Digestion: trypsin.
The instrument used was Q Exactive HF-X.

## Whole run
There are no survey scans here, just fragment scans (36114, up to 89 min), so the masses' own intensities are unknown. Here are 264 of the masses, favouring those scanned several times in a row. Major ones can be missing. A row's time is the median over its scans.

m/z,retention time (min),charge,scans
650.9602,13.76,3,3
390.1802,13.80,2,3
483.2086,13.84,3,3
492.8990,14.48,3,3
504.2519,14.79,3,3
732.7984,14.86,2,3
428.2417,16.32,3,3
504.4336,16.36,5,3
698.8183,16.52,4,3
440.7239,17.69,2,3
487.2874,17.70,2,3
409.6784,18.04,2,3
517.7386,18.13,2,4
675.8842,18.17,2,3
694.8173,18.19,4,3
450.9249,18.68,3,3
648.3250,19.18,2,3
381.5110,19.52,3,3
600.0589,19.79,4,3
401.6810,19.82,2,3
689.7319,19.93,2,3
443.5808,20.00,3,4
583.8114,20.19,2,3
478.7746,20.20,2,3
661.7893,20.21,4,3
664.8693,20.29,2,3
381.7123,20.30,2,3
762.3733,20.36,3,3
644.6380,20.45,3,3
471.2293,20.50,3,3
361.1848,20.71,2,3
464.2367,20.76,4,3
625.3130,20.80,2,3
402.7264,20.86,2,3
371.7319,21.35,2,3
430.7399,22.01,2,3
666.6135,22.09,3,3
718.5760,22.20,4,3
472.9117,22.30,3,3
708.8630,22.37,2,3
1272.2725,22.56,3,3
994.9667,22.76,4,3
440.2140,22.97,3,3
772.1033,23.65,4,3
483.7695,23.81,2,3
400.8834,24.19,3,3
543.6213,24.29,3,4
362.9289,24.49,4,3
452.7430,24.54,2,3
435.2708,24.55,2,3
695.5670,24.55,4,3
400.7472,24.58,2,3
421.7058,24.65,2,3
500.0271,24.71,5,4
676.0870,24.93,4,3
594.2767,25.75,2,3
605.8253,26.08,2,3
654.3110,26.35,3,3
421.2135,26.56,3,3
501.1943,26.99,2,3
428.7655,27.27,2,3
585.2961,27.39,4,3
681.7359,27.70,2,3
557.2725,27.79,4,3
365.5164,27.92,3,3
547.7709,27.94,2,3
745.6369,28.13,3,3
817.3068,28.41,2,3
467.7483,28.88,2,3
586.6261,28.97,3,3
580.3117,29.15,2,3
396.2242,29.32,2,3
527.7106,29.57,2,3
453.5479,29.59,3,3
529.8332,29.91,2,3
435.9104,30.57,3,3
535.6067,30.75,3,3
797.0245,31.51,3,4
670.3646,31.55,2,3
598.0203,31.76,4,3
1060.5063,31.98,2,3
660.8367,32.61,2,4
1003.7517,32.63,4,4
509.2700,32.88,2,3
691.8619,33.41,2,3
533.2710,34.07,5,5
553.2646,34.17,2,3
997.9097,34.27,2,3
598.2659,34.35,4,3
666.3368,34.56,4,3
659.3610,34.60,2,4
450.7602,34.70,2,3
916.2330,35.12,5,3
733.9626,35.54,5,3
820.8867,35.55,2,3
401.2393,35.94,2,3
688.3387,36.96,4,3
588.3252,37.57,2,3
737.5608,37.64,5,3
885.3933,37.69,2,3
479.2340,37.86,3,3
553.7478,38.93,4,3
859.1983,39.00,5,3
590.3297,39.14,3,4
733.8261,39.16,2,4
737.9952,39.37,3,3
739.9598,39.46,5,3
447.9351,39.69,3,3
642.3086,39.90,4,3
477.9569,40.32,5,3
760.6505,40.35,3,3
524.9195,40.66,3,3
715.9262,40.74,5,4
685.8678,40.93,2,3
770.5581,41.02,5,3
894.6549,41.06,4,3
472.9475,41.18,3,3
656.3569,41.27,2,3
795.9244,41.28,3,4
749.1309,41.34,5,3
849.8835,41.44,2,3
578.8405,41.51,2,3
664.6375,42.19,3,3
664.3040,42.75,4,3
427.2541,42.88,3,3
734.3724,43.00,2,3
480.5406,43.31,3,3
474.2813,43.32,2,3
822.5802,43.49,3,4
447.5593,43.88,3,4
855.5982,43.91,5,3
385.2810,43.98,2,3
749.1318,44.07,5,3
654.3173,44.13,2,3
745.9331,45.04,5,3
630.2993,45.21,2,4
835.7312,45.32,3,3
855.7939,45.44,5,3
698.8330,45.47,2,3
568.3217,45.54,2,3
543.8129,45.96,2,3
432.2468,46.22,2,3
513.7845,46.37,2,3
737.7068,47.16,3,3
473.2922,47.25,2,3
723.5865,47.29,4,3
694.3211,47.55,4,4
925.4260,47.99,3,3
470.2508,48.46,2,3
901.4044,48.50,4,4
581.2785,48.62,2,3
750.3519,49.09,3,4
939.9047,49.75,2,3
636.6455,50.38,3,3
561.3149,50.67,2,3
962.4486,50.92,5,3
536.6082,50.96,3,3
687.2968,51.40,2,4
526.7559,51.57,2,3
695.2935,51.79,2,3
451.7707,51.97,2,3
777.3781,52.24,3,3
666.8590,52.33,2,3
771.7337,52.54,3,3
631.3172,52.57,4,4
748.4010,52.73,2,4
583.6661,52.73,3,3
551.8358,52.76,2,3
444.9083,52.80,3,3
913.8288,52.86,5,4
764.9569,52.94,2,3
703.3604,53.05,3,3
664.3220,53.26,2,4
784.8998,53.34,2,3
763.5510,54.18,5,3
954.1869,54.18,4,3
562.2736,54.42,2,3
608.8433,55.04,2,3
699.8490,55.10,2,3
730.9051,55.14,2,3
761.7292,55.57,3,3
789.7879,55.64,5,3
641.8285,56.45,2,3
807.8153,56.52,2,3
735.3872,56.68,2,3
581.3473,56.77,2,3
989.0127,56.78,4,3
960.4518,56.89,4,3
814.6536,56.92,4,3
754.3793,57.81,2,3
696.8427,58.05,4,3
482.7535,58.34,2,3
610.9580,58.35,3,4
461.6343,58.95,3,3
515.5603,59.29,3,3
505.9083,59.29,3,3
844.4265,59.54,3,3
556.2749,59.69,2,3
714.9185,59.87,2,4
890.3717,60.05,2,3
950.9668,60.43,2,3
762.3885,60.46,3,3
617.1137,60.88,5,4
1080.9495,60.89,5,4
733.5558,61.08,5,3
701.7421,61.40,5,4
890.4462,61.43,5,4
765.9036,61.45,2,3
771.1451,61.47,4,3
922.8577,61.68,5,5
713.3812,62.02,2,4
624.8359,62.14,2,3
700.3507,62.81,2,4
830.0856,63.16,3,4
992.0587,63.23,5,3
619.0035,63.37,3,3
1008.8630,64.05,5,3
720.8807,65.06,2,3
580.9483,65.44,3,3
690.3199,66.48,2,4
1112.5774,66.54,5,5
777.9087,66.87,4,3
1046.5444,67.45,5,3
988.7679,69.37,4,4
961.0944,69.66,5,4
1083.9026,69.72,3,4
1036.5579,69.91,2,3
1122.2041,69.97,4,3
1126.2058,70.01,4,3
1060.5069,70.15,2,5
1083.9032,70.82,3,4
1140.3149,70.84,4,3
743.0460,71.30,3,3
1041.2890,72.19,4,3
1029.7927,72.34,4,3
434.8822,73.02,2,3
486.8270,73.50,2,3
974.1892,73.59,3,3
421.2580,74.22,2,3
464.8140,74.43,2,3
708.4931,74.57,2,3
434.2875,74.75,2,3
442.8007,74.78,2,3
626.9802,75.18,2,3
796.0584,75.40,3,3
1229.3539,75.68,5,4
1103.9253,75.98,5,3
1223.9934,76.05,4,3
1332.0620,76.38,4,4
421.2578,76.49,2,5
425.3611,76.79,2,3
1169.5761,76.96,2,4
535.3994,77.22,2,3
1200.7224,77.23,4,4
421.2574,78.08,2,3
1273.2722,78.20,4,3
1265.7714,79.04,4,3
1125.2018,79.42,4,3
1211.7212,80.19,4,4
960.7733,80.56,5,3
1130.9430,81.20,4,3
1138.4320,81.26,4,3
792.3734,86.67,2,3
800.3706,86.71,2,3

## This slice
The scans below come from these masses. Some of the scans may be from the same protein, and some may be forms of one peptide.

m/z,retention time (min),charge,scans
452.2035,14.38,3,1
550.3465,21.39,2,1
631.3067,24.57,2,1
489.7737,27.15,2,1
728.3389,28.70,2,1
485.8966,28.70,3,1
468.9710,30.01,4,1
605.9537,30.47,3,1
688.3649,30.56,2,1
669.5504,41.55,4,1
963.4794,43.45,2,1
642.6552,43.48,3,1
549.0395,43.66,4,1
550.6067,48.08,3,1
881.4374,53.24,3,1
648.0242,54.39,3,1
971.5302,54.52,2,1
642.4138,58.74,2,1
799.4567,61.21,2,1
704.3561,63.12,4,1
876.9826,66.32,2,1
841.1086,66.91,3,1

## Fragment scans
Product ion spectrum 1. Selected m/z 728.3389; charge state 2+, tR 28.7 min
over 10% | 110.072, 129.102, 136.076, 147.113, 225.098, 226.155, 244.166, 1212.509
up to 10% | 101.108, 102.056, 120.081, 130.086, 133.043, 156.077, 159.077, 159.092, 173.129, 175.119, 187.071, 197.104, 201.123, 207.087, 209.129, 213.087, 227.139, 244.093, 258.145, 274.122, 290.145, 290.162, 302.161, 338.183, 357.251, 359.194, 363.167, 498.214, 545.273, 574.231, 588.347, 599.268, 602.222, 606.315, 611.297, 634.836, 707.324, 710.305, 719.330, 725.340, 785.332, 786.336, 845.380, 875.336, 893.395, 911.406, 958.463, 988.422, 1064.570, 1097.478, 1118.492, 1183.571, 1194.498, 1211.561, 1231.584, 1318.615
Annotation: imm(K) (101.11) | imm(E) (102.06) | imm(H) (110.07) | y1-H2O (129.10) | y1-NH3 (130.09) | imm(C(cam)) (133.04) | y1 (147.11) | int(GE-CO) (159.08) | imm(W) (159.09) | int(SI-CO) (173.13) | int(GE) (187.07) | a2 (197.10) | int(SI) (201.12) | b2-H2O (207.09) | int(DP) (213.09) | b2 (225.10) | y2-H2O (226.16) | y2-NH3 (227.14) | y2 (244.17) | int(IC(cam)) (274.12) | b3 (338.18) | y3 (359.19) | b4 (498.21) | y4 (545.27) | b5 (611.30) | b6-H2O (707.32) | precursor-H2O++ (719.33) | b6 (725.34) | y7 (845.38) | b8-H2O (893.40) | b8 (911.41) | y8 (958.46) | b9 (1097.48) | y9 (1118.49) | b10-H2O (1194.50) | b10 (1212.51) | y10 (1231.58) | y11 (1318.62)
Matches:
1) HSIC(cam)INGEWDPK, probability 0.99

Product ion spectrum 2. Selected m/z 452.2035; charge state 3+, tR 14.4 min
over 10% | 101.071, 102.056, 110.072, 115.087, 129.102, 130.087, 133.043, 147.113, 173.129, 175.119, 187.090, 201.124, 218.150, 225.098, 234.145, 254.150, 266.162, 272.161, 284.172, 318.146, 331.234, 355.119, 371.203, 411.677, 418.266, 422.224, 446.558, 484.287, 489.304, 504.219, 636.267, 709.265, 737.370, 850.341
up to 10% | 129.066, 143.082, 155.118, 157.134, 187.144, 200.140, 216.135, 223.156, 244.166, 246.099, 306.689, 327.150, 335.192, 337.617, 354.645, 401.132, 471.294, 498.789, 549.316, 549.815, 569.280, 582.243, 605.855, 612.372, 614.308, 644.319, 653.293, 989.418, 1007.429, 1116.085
Annotation: imm(E) (102.06) | imm(H) (110.07) | y1-H2O (129.10) | y1-NH3 (130.09) | imm(C(cam)) (133.04) | y1 (147.11) | y2-H2O (266.16) | y2 (284.17) | b3 (355.12) | y3 (371.20) | y4 (484.29) | y9++ (569.28) | b5 (582.24) | y5 (644.32)
Matches:
1) GC(cam)HINEC(cam)LSHK, probability 0.99

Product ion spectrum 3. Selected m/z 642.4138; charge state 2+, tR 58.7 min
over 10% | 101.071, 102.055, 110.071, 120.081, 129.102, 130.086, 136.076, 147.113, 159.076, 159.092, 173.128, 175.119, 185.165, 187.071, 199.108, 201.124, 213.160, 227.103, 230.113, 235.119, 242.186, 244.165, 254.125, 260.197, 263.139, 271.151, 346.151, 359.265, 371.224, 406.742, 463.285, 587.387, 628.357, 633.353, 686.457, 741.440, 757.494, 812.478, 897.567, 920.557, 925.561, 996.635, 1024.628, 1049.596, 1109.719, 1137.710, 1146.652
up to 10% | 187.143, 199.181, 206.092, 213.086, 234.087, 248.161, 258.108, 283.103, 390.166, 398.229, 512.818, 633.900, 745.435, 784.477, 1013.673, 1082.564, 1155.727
Annotation: imm(F) (120.08) | y1-H2O (129.10) | y1-NH3 (130.09) | y1 (147.11) | int(IV-CO) (185.17) | int(IV) (213.16) | y2-H2O (242.19) | b2-NH3 (254.13) | y2 (260.20) | b2 (271.15) | y3 (359.27) | b6++ (371.22) | b7-NH3++ (398.23) | b7++ (406.74) | b8++ (463.29) | b9++ (512.82) | b5 (628.36) | precursor-NH3++ (633.90) | b6 (741.44) | a7 (784.48) | b7 (812.48) | a8 (897.57) | b8 (925.56) | a9 (996.64) | y9 (1013.67) | b9 (1024.63) | a10 (1109.72) | b10 (1137.71)
Matches:
1) NRPFLIAIVLK, probability 0.99

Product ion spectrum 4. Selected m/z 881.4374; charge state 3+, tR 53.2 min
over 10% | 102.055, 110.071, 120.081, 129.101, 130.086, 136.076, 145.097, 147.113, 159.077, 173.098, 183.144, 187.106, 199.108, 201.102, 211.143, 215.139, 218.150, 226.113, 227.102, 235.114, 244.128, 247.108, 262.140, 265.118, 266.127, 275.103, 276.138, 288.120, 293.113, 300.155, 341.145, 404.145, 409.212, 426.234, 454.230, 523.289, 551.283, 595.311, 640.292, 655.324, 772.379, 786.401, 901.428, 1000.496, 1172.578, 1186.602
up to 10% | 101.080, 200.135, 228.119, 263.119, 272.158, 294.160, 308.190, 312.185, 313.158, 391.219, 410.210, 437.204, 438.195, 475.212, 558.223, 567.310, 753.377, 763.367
Annotation: imm(E) (102.06) | imm(H) (110.07) | imm(F) (120.08) | b2 (215.14) | b11++ (655.32) | b13-H2O++ (763.37) | b13++ (772.38) | y6 (786.40) | y7 (901.43) | y8 (1000.50) | b10 (1172.58) | y10 (1186.60)
Matches:
1) TILDDLRTEDHFSVVDFNHNVR, probability 0.90

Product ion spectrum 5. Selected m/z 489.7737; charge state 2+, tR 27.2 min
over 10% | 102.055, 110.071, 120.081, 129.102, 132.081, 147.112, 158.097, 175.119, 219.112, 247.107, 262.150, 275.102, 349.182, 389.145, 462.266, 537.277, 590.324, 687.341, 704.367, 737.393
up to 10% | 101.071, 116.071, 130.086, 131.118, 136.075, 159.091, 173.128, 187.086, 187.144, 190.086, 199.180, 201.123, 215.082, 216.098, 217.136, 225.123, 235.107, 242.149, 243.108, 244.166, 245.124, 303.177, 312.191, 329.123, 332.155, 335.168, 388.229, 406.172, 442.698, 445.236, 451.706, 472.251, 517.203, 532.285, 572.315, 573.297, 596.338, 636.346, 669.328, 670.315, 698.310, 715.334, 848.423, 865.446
Annotation: imm(Q) (101.07) | imm(F) (120.08) | y1 (175.12) | b2-NH3 (225.12) | b2 (242.15) | y3 (303.18) | y5 (537.28) | y6 (636.35) | y7 (737.39) | y8-NH3 (848.42) | y8 (865.45)
Matches:
1) IQTVSFAGR, probability 0.99

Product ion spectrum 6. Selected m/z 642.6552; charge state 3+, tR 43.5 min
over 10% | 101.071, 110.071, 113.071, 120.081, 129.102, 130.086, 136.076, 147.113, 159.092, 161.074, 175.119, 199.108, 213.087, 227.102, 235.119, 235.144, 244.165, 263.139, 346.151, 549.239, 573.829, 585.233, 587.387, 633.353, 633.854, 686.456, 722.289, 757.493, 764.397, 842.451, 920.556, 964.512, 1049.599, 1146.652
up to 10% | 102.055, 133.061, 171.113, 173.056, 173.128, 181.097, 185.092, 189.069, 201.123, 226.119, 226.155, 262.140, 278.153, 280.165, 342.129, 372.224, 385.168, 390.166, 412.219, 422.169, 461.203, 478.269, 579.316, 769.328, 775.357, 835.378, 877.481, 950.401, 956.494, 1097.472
Annotation: imm(Q) (101.07) | y1-H2O (129.10) | y1-NH3 (130.09) | imm(Y) (136.08) | y1 (147.11) | a2 (235.14) | b2 (263.14) | y2 (278.15) | int(PTVN) (412.22) | y4 (478.27) | y5 (579.32) | y7 (764.40) | y8 (877.48) | y9 (964.51)
Matches:
1) VYPTVNC(cam)QSLGQTSLMK, probability 0.99
Probably co-isolated: HPEYAVSVLLR, 2+, precursor 642.36. Ions: y1 (175.12) | b2 (235.12) | y5 (587.39) | y6 (686.46) | y7 (757.49) | y8 (920.56) | y9 (1049.60) | y10 (1146.65)

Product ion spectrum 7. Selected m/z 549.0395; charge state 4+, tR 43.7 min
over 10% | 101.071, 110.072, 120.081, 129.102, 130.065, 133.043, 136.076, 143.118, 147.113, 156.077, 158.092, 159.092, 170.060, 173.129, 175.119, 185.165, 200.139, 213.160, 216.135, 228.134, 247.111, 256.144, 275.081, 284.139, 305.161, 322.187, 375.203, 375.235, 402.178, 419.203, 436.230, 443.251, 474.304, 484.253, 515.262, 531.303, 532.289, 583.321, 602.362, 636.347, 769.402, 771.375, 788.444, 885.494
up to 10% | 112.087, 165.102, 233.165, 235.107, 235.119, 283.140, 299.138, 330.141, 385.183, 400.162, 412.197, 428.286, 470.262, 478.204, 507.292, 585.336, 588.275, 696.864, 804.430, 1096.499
Annotation: imm(Q) (101.07) | imm(H) (110.07) | imm(R-NH3) (112.09) | imm(C(cam)) (133.04) | y1-NH3 (158.09) | imm(W) (159.09) | y1 (175.12) | a2 (185.17) | b2 (213.16) | int(GGC(cam)) (275.08) | y3 (375.24) | int(PWQ) (412.20) | y7++ (443.25) | y4 (474.30) | y5-NH3 (585.34) | y5 (602.36) | y11++ (696.86) | y6 (788.44) | y13++ (804.43) | y7 (885.49)
Matches:
1) IVGGC(cam)VSKPHSWPWQVSLR, probability 0.99

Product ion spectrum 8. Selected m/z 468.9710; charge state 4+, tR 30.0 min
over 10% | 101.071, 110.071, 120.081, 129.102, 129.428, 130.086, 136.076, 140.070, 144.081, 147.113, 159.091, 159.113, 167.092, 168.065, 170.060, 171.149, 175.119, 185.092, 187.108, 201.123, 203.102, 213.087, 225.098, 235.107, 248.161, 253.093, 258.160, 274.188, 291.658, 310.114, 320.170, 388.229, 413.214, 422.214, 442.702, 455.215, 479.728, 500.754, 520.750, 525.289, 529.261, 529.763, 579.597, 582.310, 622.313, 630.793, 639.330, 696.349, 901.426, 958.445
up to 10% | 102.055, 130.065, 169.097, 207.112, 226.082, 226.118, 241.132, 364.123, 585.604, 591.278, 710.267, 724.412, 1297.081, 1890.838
Annotation: imm(E) (102.06) | imm(H) (110.07) | imm(F) (120.08) | y1 (175.12) | a2 (203.10) | b2-H2O (213.09) | y2 (274.19) | y4++ (291.66) | y3 (388.23) | y6++ (422.21) | y7++ (479.73) | y8-NH3++ (520.75) | y8++ (529.26) | y4 (582.31) | y14+++ (591.28) | y10++ (622.31) | y5 (696.35) | y7 (958.45)
Matches:
1) TEDHFSVVDFNH(cam)NVR, probability 0.70

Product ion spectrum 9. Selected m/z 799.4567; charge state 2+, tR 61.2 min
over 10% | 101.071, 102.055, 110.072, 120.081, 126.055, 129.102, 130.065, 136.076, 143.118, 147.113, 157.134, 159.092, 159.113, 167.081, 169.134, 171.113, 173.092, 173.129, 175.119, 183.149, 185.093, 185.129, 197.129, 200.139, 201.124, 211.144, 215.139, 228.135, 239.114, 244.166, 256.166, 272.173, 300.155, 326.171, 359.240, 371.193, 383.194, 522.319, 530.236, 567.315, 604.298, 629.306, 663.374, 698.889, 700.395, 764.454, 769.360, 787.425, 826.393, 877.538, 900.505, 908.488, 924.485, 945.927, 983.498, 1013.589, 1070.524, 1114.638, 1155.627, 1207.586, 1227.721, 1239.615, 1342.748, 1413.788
Annotation: imm(H) (110.07) | imm(F) (120.08) | a2 (157.13) | int(LS-CO) (173.13) | y1 (175.12) | b2 (185.13) | int(IT-H2O) (197.13) | int(LS) (201.12) | int(IT) (215.14) | b3 (256.17) | int(IAD) (300.16) | y3 (359.24) | b4 (371.19) | b6-H2O (567.32) | y13-NH3++ (698.89) | y6 (700.40) | y7 (787.43) | y8 (900.51) | y9 (1013.59) | y10 (1114.64) | y11 (1227.72) | y12 (1342.75) | y13 (1413.79)
Matches:
1) AIADITLLSGFHALR, probability 0.99

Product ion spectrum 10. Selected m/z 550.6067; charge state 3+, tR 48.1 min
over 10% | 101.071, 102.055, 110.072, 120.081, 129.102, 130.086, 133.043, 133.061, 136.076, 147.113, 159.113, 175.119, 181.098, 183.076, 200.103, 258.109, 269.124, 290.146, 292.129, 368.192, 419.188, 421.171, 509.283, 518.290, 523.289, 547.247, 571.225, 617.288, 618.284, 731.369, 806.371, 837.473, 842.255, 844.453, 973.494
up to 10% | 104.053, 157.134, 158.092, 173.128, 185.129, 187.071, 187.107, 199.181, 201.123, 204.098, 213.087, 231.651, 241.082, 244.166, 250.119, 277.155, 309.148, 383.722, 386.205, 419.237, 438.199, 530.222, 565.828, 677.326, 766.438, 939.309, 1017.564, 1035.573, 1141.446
Annotation: imm(Q) (101.07) | imm(E) (102.06) | imm(Y) (136.08) | int(LA-CO) (157.13) | y1-NH3 (158.09) | int(SV-CO) (159.11) | y1 (175.12) | b2-NH3 (183.08) | int(LA) (185.13) | int(SV) (187.11) | b2 (200.10) | int(QE) (258.11) | b3-H2O (269.12) | y2 (290.15) | int(YQ) (292.13) | b4-H2O (368.19) | b4 (386.21) | y3 (419.19) | int(YQE) (421.17) | y4-NH3 (530.22) | y4 (547.25) | y5 (618.28) | b6 (677.33) | y6 (731.37) | b7 (806.37) | y7 (844.45) | y8 (973.49)
Matches:
1) AQSVYQELLAQEDR, probability 0.99

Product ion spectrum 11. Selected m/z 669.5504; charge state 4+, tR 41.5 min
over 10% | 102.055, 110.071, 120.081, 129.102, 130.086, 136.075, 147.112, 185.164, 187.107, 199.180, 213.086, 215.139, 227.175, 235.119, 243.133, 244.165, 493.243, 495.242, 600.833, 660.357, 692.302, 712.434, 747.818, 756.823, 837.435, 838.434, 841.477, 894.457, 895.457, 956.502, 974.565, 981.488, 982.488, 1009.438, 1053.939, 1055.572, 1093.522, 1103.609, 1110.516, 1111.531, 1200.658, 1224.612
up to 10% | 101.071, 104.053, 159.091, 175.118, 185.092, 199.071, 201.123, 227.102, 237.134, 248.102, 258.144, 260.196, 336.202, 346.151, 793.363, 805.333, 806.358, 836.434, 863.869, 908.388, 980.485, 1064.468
Annotation: imm(E) (102.06) | imm(M) (104.05) | imm(H) (110.07) | imm(F) (120.08) | y1-H2O (129.10) | y1-NH3 (130.09) | imm(Y) (136.08) | y1 (147.11) | y5 (493.24) | y12++ (692.30) | y13-H2O++ (747.82) | y13++ (756.82) | y7 (793.36) | y14++ (806.36) | y15++ (863.87) | y8 (908.39) | y9 (1009.44) | b10 (1064.47)
Matches:
1) MKPDTAGTFDVEC(cam)LTTDHYTGGMK, probability 0.90

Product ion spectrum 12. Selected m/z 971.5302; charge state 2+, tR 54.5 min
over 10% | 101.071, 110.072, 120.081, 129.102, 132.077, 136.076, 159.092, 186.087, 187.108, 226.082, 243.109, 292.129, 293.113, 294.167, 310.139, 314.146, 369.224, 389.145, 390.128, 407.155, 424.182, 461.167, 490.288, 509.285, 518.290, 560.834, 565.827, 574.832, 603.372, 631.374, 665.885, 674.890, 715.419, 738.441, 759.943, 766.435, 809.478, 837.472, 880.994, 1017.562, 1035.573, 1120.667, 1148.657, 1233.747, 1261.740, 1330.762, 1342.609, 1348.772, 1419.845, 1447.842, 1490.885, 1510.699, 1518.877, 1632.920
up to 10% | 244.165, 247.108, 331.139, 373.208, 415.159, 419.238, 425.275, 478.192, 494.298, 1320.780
Annotation: imm(Q) (101.07) | imm(H) (110.07) | imm(Y) (136.08) | int(AN) (186.09) | int(SV) (187.11) | int(NQ) (243.11) | y2-H2O (292.13) | y2-NH3 (293.11) | b2 (294.17) | y2 (310.14) | int(ANQ) (314.15) | b3-H2O (373.21) | y3-NH3 (407.16) | y3 (424.18) | int(PTIL) (425.28) | y4-NH3 (478.19) | b4 (490.29) | b9-H2O++ (509.29) | b9++ (518.29) | b10-H2O++ (565.83) | b10++ (574.83) | b5 (603.37) | b11++ (631.37) | b12-H2O++ (665.89) | b12++ (674.89) | b13-H2O++ (715.42) | a6 (738.44) | b14++ (759.94) | b6 (766.44) | a7 (809.48) | b7 (837.47) | b16++ (880.99) | b9-H2O (1017.56) | b9 (1035.57) | a10 (1120.67) | b10 (1148.66) | a11 (1233.75) | b11 (1261.74) | a12 (1320.78) | b12-H2O (1330.76) | b12 (1348.77) | a13 (1419.85) | b13 (1447.84) | a14 (1490.89) | b14 (1518.88) | b15 (1632.92)
Matches:
1) RHPVLYAPTILSVANQY, probability 0.99

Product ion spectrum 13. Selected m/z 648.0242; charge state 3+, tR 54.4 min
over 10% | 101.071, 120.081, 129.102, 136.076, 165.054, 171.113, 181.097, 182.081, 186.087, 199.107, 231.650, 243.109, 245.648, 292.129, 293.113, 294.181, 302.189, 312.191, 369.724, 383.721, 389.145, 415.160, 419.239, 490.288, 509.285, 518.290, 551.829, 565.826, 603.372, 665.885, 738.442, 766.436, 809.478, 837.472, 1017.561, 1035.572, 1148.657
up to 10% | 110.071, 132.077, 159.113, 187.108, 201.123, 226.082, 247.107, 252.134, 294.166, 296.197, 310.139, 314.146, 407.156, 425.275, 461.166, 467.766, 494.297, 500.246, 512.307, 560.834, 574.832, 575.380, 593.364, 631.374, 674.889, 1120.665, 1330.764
Same neutral mass as scan 12, in a different charge state and at about the same time. Recurring here: that scan's b7, b9, b9++, b10, b10++, b11++, b12++ and y2.
Annotation: imm(Q) (101.07) | imm(H) (110.07) | imm(Y) (136.08) | int(VA) (171.11) | int(PT-H2O) (181.10) | y1 (182.08) | int(AN) (186.09) | b3-H2O++ (187.11) | int(PT) (199.11) | int(LS) (201.12) | int(NQ) (243.11) | b4++ (245.65) | y2-H2O (292.13) | y2-NH3 (293.11) | b2 (294.17) | int(PTI-H2O) (294.18) | b5++ (302.19) | y2 (310.14) | int(PTI) (312.19) | int(ANQ) (314.15) | b6++ (383.72) | y3-NH3 (407.16) | b7++ (419.24) | int(PTIL) (425.28) | b8++ (467.77) | b4 (490.29) | b9-H2O++ (509.29) | int(PTILS) (512.31) | b9++ (518.29) | b10-H2O++ (565.83) | b10++ (574.83) | a5 (575.38) | b5 (603.37) | b11++ (631.37) | b12-H2O++ (665.89) | b12++ (674.89) | a6 (738.44) | b6 (766.44) | a7 (809.48) | b7 (837.47) | b9-H2O (1017.56) | b9 (1035.57) | a10 (1120.67) | b10 (1148.66) | b12-H2O (1330.76)
Matches:
1) RHPVLYAPTILSVANQY, probability 0.99

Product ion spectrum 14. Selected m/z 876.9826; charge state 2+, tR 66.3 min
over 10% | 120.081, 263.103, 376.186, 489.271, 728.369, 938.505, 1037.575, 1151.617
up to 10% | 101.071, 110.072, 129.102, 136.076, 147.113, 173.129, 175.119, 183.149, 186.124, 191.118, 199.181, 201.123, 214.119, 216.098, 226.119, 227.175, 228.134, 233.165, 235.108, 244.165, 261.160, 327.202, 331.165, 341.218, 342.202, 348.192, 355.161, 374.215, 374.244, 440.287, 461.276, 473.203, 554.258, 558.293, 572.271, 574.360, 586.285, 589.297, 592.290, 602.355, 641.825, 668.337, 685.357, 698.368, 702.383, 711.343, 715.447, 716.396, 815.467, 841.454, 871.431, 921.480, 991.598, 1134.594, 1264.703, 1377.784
Annotation: imm(Q) (101.07) | imm(F) (120.08) | y1 (175.12) | int(NV-CO) (186.12) | int(IL-CO) (199.18) | int(NV) (214.12) | int(PQ) (226.12) | int(IL) (227.18) | int(LN) (228.13) | int(FI-CO) (233.17) | a2 (235.11) | int(FI) (261.16) | b2 (263.10) | int(LNV) (327.20) | int(LLN) (341.22) | a3 (348.19) | int(PQE) (355.16) | y3 (374.22) | int(FIL) (374.24) | b3 (376.19) | int(LLNV) (440.29) | a4 (461.28) | b4 (489.27) | int(PQEQA) (554.26) | a5 (574.36) | b5 (602.36) | y6-NH3 (711.34) | b6 (716.40) | y6 (728.37) | b7 (815.47) | y7 (841.45) | y8-NH3 (921.48) | y8 (938.51) | y9 (1037.58) | y10-NH3 (1134.59) | y10 (1151.62) | y11 (1264.70) | y12 (1377.78)
Matches:
1) DFILLNVPIPQEQAR, probability 0.99

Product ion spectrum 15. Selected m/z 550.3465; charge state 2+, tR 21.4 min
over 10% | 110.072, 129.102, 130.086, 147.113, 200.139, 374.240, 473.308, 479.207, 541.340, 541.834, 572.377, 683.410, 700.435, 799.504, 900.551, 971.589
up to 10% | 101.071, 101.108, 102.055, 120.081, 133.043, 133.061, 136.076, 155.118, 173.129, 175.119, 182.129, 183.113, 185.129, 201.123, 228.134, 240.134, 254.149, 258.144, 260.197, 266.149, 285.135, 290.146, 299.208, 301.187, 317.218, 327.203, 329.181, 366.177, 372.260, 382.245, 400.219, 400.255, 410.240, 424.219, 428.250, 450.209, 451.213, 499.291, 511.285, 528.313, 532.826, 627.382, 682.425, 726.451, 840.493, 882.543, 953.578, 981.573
Annotation: imm(Q) (101.07) | a1 (101.11) | y1-H2O (129.10) | y1-NH3 (130.09) | y1 (147.11) | int(TV-CO) (173.13) | b2-H2O (182.13) | b2-NH3 (183.11) | b2 (200.14) | int(TV) (201.12) | int(VQ) (228.13) | y2 (260.20) | y3-H2O (299.21) | b3 (301.19) | y3 (317.22) | int(VQV) (327.20) | int(TVQ) (329.18) | a4 (372.26) | y4 (374.24) | b4-H2O (382.25) | int(ATVQ) (400.22) | b4 (400.26) | int(TVQV) (428.25) | y5 (473.31) | b5-NH3 (511.29) | b5 (528.31) | precursor-H2O++ (541.34) | precursor-NH3++ (541.83) | y6 (572.38) | b6 (627.38) | y7-NH3 (683.41) | y7 (700.44) | b7 (726.45) | y8 (799.50) | b9 (840.49) | y9-H2O (882.54) | y9 (900.55) | b10 (953.58) | y10 (971.59)
Matches:
1) KATVQVVGGLK, probability 0.99

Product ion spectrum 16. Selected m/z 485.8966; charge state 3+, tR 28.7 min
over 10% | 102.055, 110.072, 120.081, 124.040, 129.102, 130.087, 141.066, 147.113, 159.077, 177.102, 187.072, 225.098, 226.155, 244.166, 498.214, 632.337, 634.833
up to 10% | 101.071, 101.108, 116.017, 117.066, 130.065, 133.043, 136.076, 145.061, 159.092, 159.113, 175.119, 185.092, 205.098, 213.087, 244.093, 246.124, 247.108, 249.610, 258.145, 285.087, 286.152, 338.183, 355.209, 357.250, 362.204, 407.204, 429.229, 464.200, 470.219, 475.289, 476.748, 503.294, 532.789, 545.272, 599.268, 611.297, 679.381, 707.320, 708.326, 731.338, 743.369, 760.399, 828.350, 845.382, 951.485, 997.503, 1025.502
The same neutral mass as scan 1, at another charge and at about the same time. Recurring here: scan 1's b2, b3, b4, b5, y1, y2, y4 and y7.
Annotation: imm(K) (101.11) | imm(E) (102.06) | imm(H) (110.07) | y1-H2O (129.10) | y1-NH3 (130.09) | imm(C(cam)) (133.04) | y1 (147.11) | imm(W) (159.09) | b2 (225.10) | y2-H2O (226.16) | y2 (244.17) | b4++ (249.61) | b3 (338.18) | a4 (470.22) | b4 (498.21) | y4 (545.27) | b5 (611.30) | y6 (731.34) | y7-NH3 (828.35) | y7 (845.38)
Matches:
1) HSIC(cam)INGEWDPK, probability 0.99

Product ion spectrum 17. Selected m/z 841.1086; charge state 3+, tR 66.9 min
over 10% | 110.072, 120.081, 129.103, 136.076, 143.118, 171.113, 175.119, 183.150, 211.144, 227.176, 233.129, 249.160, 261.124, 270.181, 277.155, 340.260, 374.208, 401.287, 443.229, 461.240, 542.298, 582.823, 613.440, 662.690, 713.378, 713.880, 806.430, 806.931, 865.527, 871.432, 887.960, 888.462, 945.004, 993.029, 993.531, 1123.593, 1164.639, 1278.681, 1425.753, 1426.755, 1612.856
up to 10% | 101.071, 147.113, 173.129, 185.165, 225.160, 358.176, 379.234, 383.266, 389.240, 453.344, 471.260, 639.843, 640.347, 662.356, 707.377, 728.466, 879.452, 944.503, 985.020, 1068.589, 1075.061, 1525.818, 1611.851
Annotation: imm(H) (110.07) | imm(F) (120.08) | imm(Y) (136.08) | y1 (175.12) | int(IP-CO) (183.15) | int(IP) (211.14) | int(LI) (227.18) | int(PY-CO) (233.13) | a2 (249.16) | int(PY) (261.12) | b2 (277.16) | int(PYP) (358.18) | b3 (374.21) | y3 (401.29) | int(PLYS) (461.24) | int(IPYP) (471.26) | y10++ (582.82) | y5 (613.44) | y11++ (639.84) | y11++ iso1 (640.35) | int(PLYSVF) (707.38) | y12++ (713.38) | y12++ iso1 (713.88) | y6 (728.47) | y14++ (806.43) | y14++ iso1 (806.93) | y7 (865.53) | y15-NH3++ (879.45) | y15++ (887.96) | y15++ iso1 (888.46) | y16++ (944.50) | y16++ iso1 (945.00) | y17++ (993.03) | y10 (1164.64) | y11 (1278.68) | y12 (1425.75) | y12 iso1 (1426.76) | y14 (1611.85) | y14 iso1 (1612.86)
Matches:
1) YIPYPLYSVFNPSDHDLVLIR, probability 0.99

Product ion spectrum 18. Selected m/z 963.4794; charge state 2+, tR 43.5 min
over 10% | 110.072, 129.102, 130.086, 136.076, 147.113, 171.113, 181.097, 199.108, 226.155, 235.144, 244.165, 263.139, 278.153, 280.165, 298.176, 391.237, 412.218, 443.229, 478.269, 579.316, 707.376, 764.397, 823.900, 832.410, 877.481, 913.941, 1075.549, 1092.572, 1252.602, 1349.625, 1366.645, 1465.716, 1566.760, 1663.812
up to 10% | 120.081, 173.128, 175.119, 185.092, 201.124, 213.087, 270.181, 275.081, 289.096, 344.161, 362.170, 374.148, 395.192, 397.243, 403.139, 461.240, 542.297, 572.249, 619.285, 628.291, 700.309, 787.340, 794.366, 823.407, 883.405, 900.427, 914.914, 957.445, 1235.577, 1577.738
The same neutral mass as scan 6, in a different charge state and at about the same time. The peaks in common include that scan's b2, y1, y2, y4, y5, y7 and y8.
Annotation: y1-H2O (129.10) | y1-NH3 (130.09) | imm(Y) (136.08) | y1 (147.11) | int(LG) (171.11) | int(TV-CO) (173.13) | int(PT-H2O) (181.10) | int(PT) (199.11) | int(TV) (201.12) | a2 (235.14) | b2 (263.14) | int(NC(cam)) (275.08) | y2 (278.15) | int(PTV-H2O) (280.17) | int(C(cam)Q) (289.10) | int(PTV) (298.18) | int(YPT-H2O) (344.16) | int(YPT) (362.17) | int(VNC(cam)) (374.15) | y3 (391.24) | int(NC(cam)Q) (403.14) | int(PTVN) (412.22) | b4-H2O (443.23) | b4 (461.24) | y4 (478.27) | b5-H2O (542.30) | int(PTVNC(cam)) (572.25) | y5 (579.32) | int(PTVNC(cam)Q) (700.31) | y6 (707.38) | y7 (764.40) | y15-H2O++ (823.41) | y15-NH3++ (823.90) | y15++ (832.41) | y8 (877.48) | y16++ (913.94) | y10-NH3 (1075.55) | y10 (1092.57) | y11-NH3 (1235.58) | y11 (1252.60) | y12-NH3 (1349.63) | y12 (1366.65) | y13 (1465.72) | y14 (1566.76) | y15 (1663.81)
Matches:
1) VYPTVNC(cam)QSLGQTSLMK, probability 0.99

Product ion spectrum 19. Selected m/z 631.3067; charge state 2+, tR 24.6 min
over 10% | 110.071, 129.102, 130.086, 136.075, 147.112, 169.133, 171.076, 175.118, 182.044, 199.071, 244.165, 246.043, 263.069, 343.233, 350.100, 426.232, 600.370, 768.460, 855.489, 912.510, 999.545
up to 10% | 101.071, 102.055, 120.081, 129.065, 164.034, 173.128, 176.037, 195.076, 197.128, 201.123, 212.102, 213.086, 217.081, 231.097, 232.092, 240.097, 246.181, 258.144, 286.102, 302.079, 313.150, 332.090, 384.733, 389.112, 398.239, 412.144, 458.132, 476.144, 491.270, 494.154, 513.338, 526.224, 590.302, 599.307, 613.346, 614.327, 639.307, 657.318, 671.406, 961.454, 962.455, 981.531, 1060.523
Annotation: y1-H2O (129.10) | y1-NH3 (130.09) | y1 (147.11) | int(PV-CO) (169.13) | int(PV) (197.13) | b2-CH4SO (199.07) | int(SGS) (232.09) | y2 (246.18) | int(SGI) (258.14) | b2 (263.07) | b3-CH4SO (286.10) | int(GSPA) (313.15) | b3-H2O (332.09) | y3 (343.23) | b3 (350.10) | y8++ (384.73) | b4-H2O (389.11) | int(PASGI) (426.23) | b5-H2O (476.14) | y11-H2O++ (491.27) | b5 (494.15) | y5 (513.34) | precursor-CH4SO++ (599.31) | y6 (600.37) | y7 (671.41) | y8 (768.46) | y9 (855.49) | y10 (912.51) | y11-H2O (981.53) | y11 (999.55)
Matches:
1) DM(ox)SGSPASGIPVK, probability 0.99

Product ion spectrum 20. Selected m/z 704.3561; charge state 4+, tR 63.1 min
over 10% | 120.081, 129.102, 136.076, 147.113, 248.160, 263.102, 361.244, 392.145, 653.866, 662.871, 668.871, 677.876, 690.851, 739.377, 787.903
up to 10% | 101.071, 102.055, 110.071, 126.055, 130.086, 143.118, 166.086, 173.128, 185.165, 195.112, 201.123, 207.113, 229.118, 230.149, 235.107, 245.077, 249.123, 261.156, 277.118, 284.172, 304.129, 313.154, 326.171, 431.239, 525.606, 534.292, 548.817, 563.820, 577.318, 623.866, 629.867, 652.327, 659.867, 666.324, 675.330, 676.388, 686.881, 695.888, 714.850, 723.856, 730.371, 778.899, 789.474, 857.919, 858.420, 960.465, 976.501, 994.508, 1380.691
Annotation: imm(E) (102.06) | imm(H) (110.07) | imm(F) (120.08) | y1-H2O (129.10) | y1-NH3 (130.09) | imm(Y) (136.08) | y1 (147.11) | a2 (207.11) | b2 (235.11) | y2 (284.17) | b3-H2O (304.13) | y3 (431.24) | y13+++ (525.61) | b5 (534.29) | y11++ (690.85) | b7-H2O (730.37) | y12++ (739.38) | y13-H2O++ (778.90) | y13++ (787.90) | b9-H2O (960.47) | y11 (1380.69)
Matches:
1) FSSLVVDETYVPPPFSDDKFIFHK, probability 0.90

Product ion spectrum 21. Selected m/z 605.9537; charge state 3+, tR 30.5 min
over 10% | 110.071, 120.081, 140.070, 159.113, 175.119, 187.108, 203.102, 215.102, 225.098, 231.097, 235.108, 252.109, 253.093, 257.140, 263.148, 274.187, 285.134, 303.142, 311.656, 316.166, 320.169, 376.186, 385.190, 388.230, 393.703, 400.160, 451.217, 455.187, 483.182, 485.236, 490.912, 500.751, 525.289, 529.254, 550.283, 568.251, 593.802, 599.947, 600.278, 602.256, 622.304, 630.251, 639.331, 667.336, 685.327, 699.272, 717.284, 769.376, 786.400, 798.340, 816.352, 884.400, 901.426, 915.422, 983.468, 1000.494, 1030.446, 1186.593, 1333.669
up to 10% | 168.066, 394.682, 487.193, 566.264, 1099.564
Relative to scan 4, the neutral mass is about 826.45 Da lighter. Recurring here: that scan's y6, y7, y8 and y10.
Annotation: imm(H) (110.07) | imm(F) (120.08) | int(SV-CO) (159.11) | y1 (175.12) | int(SV) (187.11) | a2 (203.10) | int(VD) (215.10) | int(DH-CO) (225.10) | b2 (231.10) | int(FS) (235.11) | int(NH) (252.11) | int(DH) (253.09) | int(HF-CO) (257.14) | y4++ (263.15) | y2 (274.19) | int(HF) (285.13) | y5-NH3++ (311.66) | y5++ (320.17) | y6-NH3++ (385.19) | y3 (388.23) | y6++ (393.70) | int(DHF) (400.16) | y7++ (451.22) | a4 (455.19) | b4 (483.18) | int(DHFS) (487.19) | y12+++ (490.91) | y8++ (500.75) | y4 (525.29) | y13+++ (529.25) | y9++ (550.28) | y10++ (593.80) | precursor-H2O+++ (599.95) | precursor-NH3+++ (600.28) | a5 (602.26) | y5-NH3 (622.30) | b5 (630.25) | y5 (639.33) | y11++ (667.34) | b6-H2O (699.27) | b6 (717.28) | y6-NH3 (769.38) | y6 (786.40) | b7-H2O (798.34) | b7 (816.35) | y7-NH3 (884.40) | y7 (901.43) | b8 (915.42) | y8-NH3 (983.47) | y8 (1000.49) | b9 (1030.45) | y9 (1099.56) | y10 (1186.59) | y11 (1333.67)
Matches:
1) TEDHFSVVDFNHNVR, probability 0.99

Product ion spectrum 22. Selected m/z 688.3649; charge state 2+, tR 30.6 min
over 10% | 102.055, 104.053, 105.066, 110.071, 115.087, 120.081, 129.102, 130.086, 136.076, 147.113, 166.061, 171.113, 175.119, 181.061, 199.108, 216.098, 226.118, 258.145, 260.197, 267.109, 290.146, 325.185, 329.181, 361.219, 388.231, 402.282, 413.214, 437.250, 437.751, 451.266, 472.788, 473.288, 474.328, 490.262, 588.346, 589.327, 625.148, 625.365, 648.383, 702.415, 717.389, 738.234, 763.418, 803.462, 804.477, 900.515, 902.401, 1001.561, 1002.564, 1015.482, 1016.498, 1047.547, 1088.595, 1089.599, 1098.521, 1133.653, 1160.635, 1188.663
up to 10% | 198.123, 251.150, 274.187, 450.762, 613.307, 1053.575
Annotation: imm(H) (110.07) | imm(F) (120.08) | y1-H2O (129.10) | y1-NH3 (130.09) | y1 (147.11) | b2 (216.10) | y2 (260.20) | b3 (329.18) | y4 (474.33) | b5 (613.31) | y7 (763.42) | b8 (902.40) | b9 (1015.48) | y9 (1047.55) | b10-H2O (1098.52) | y10 (1160.64)
Matches:
1) SQIFHSSDLTIK, probability 0.99

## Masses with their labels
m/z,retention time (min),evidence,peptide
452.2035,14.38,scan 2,GC(cam)HINEC(cam)LSHK
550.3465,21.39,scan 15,KATVQVVGGLK
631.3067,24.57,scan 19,DM(ox)SGSPASGIPVK
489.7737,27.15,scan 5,IQTVSFAGR
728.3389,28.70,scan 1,HSIC(cam)INGEWDPK
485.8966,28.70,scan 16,HSIC(cam)INGEWDPK
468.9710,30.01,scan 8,TEDHFSVVDFNH(cam)NVR (uncertain)
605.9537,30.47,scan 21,TEDHFSVVDFNHNVR
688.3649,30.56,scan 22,SQIFHSSDLTIK
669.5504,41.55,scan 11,MKPDTAGTFDVEC(cam)LTTDHYTGGMK
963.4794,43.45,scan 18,VYPTVNC(cam)QSLGQTSLMK
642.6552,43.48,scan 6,VYPTVNC(cam)QSLGQTSLMK
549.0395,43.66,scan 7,IVGGC(cam)VSKPHSWPWQVSLR
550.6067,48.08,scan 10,AQSVYQELLAQEDR
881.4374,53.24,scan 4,TILDDLRTEDHFSVVDFNHNVR
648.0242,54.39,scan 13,RHPVLYAPTILSVANQY
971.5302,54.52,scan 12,RHPVLYAPTILSVANQY
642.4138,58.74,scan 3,NRPFLIAIVLK
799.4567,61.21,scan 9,AIADITLLSGFHALR
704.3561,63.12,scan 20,FSSLVVDETYVPPPFSDDKFIFHK
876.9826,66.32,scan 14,DFILLNVPIPQEQAR
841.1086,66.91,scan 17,YIPYPLYSVFNPSDHDLVLIR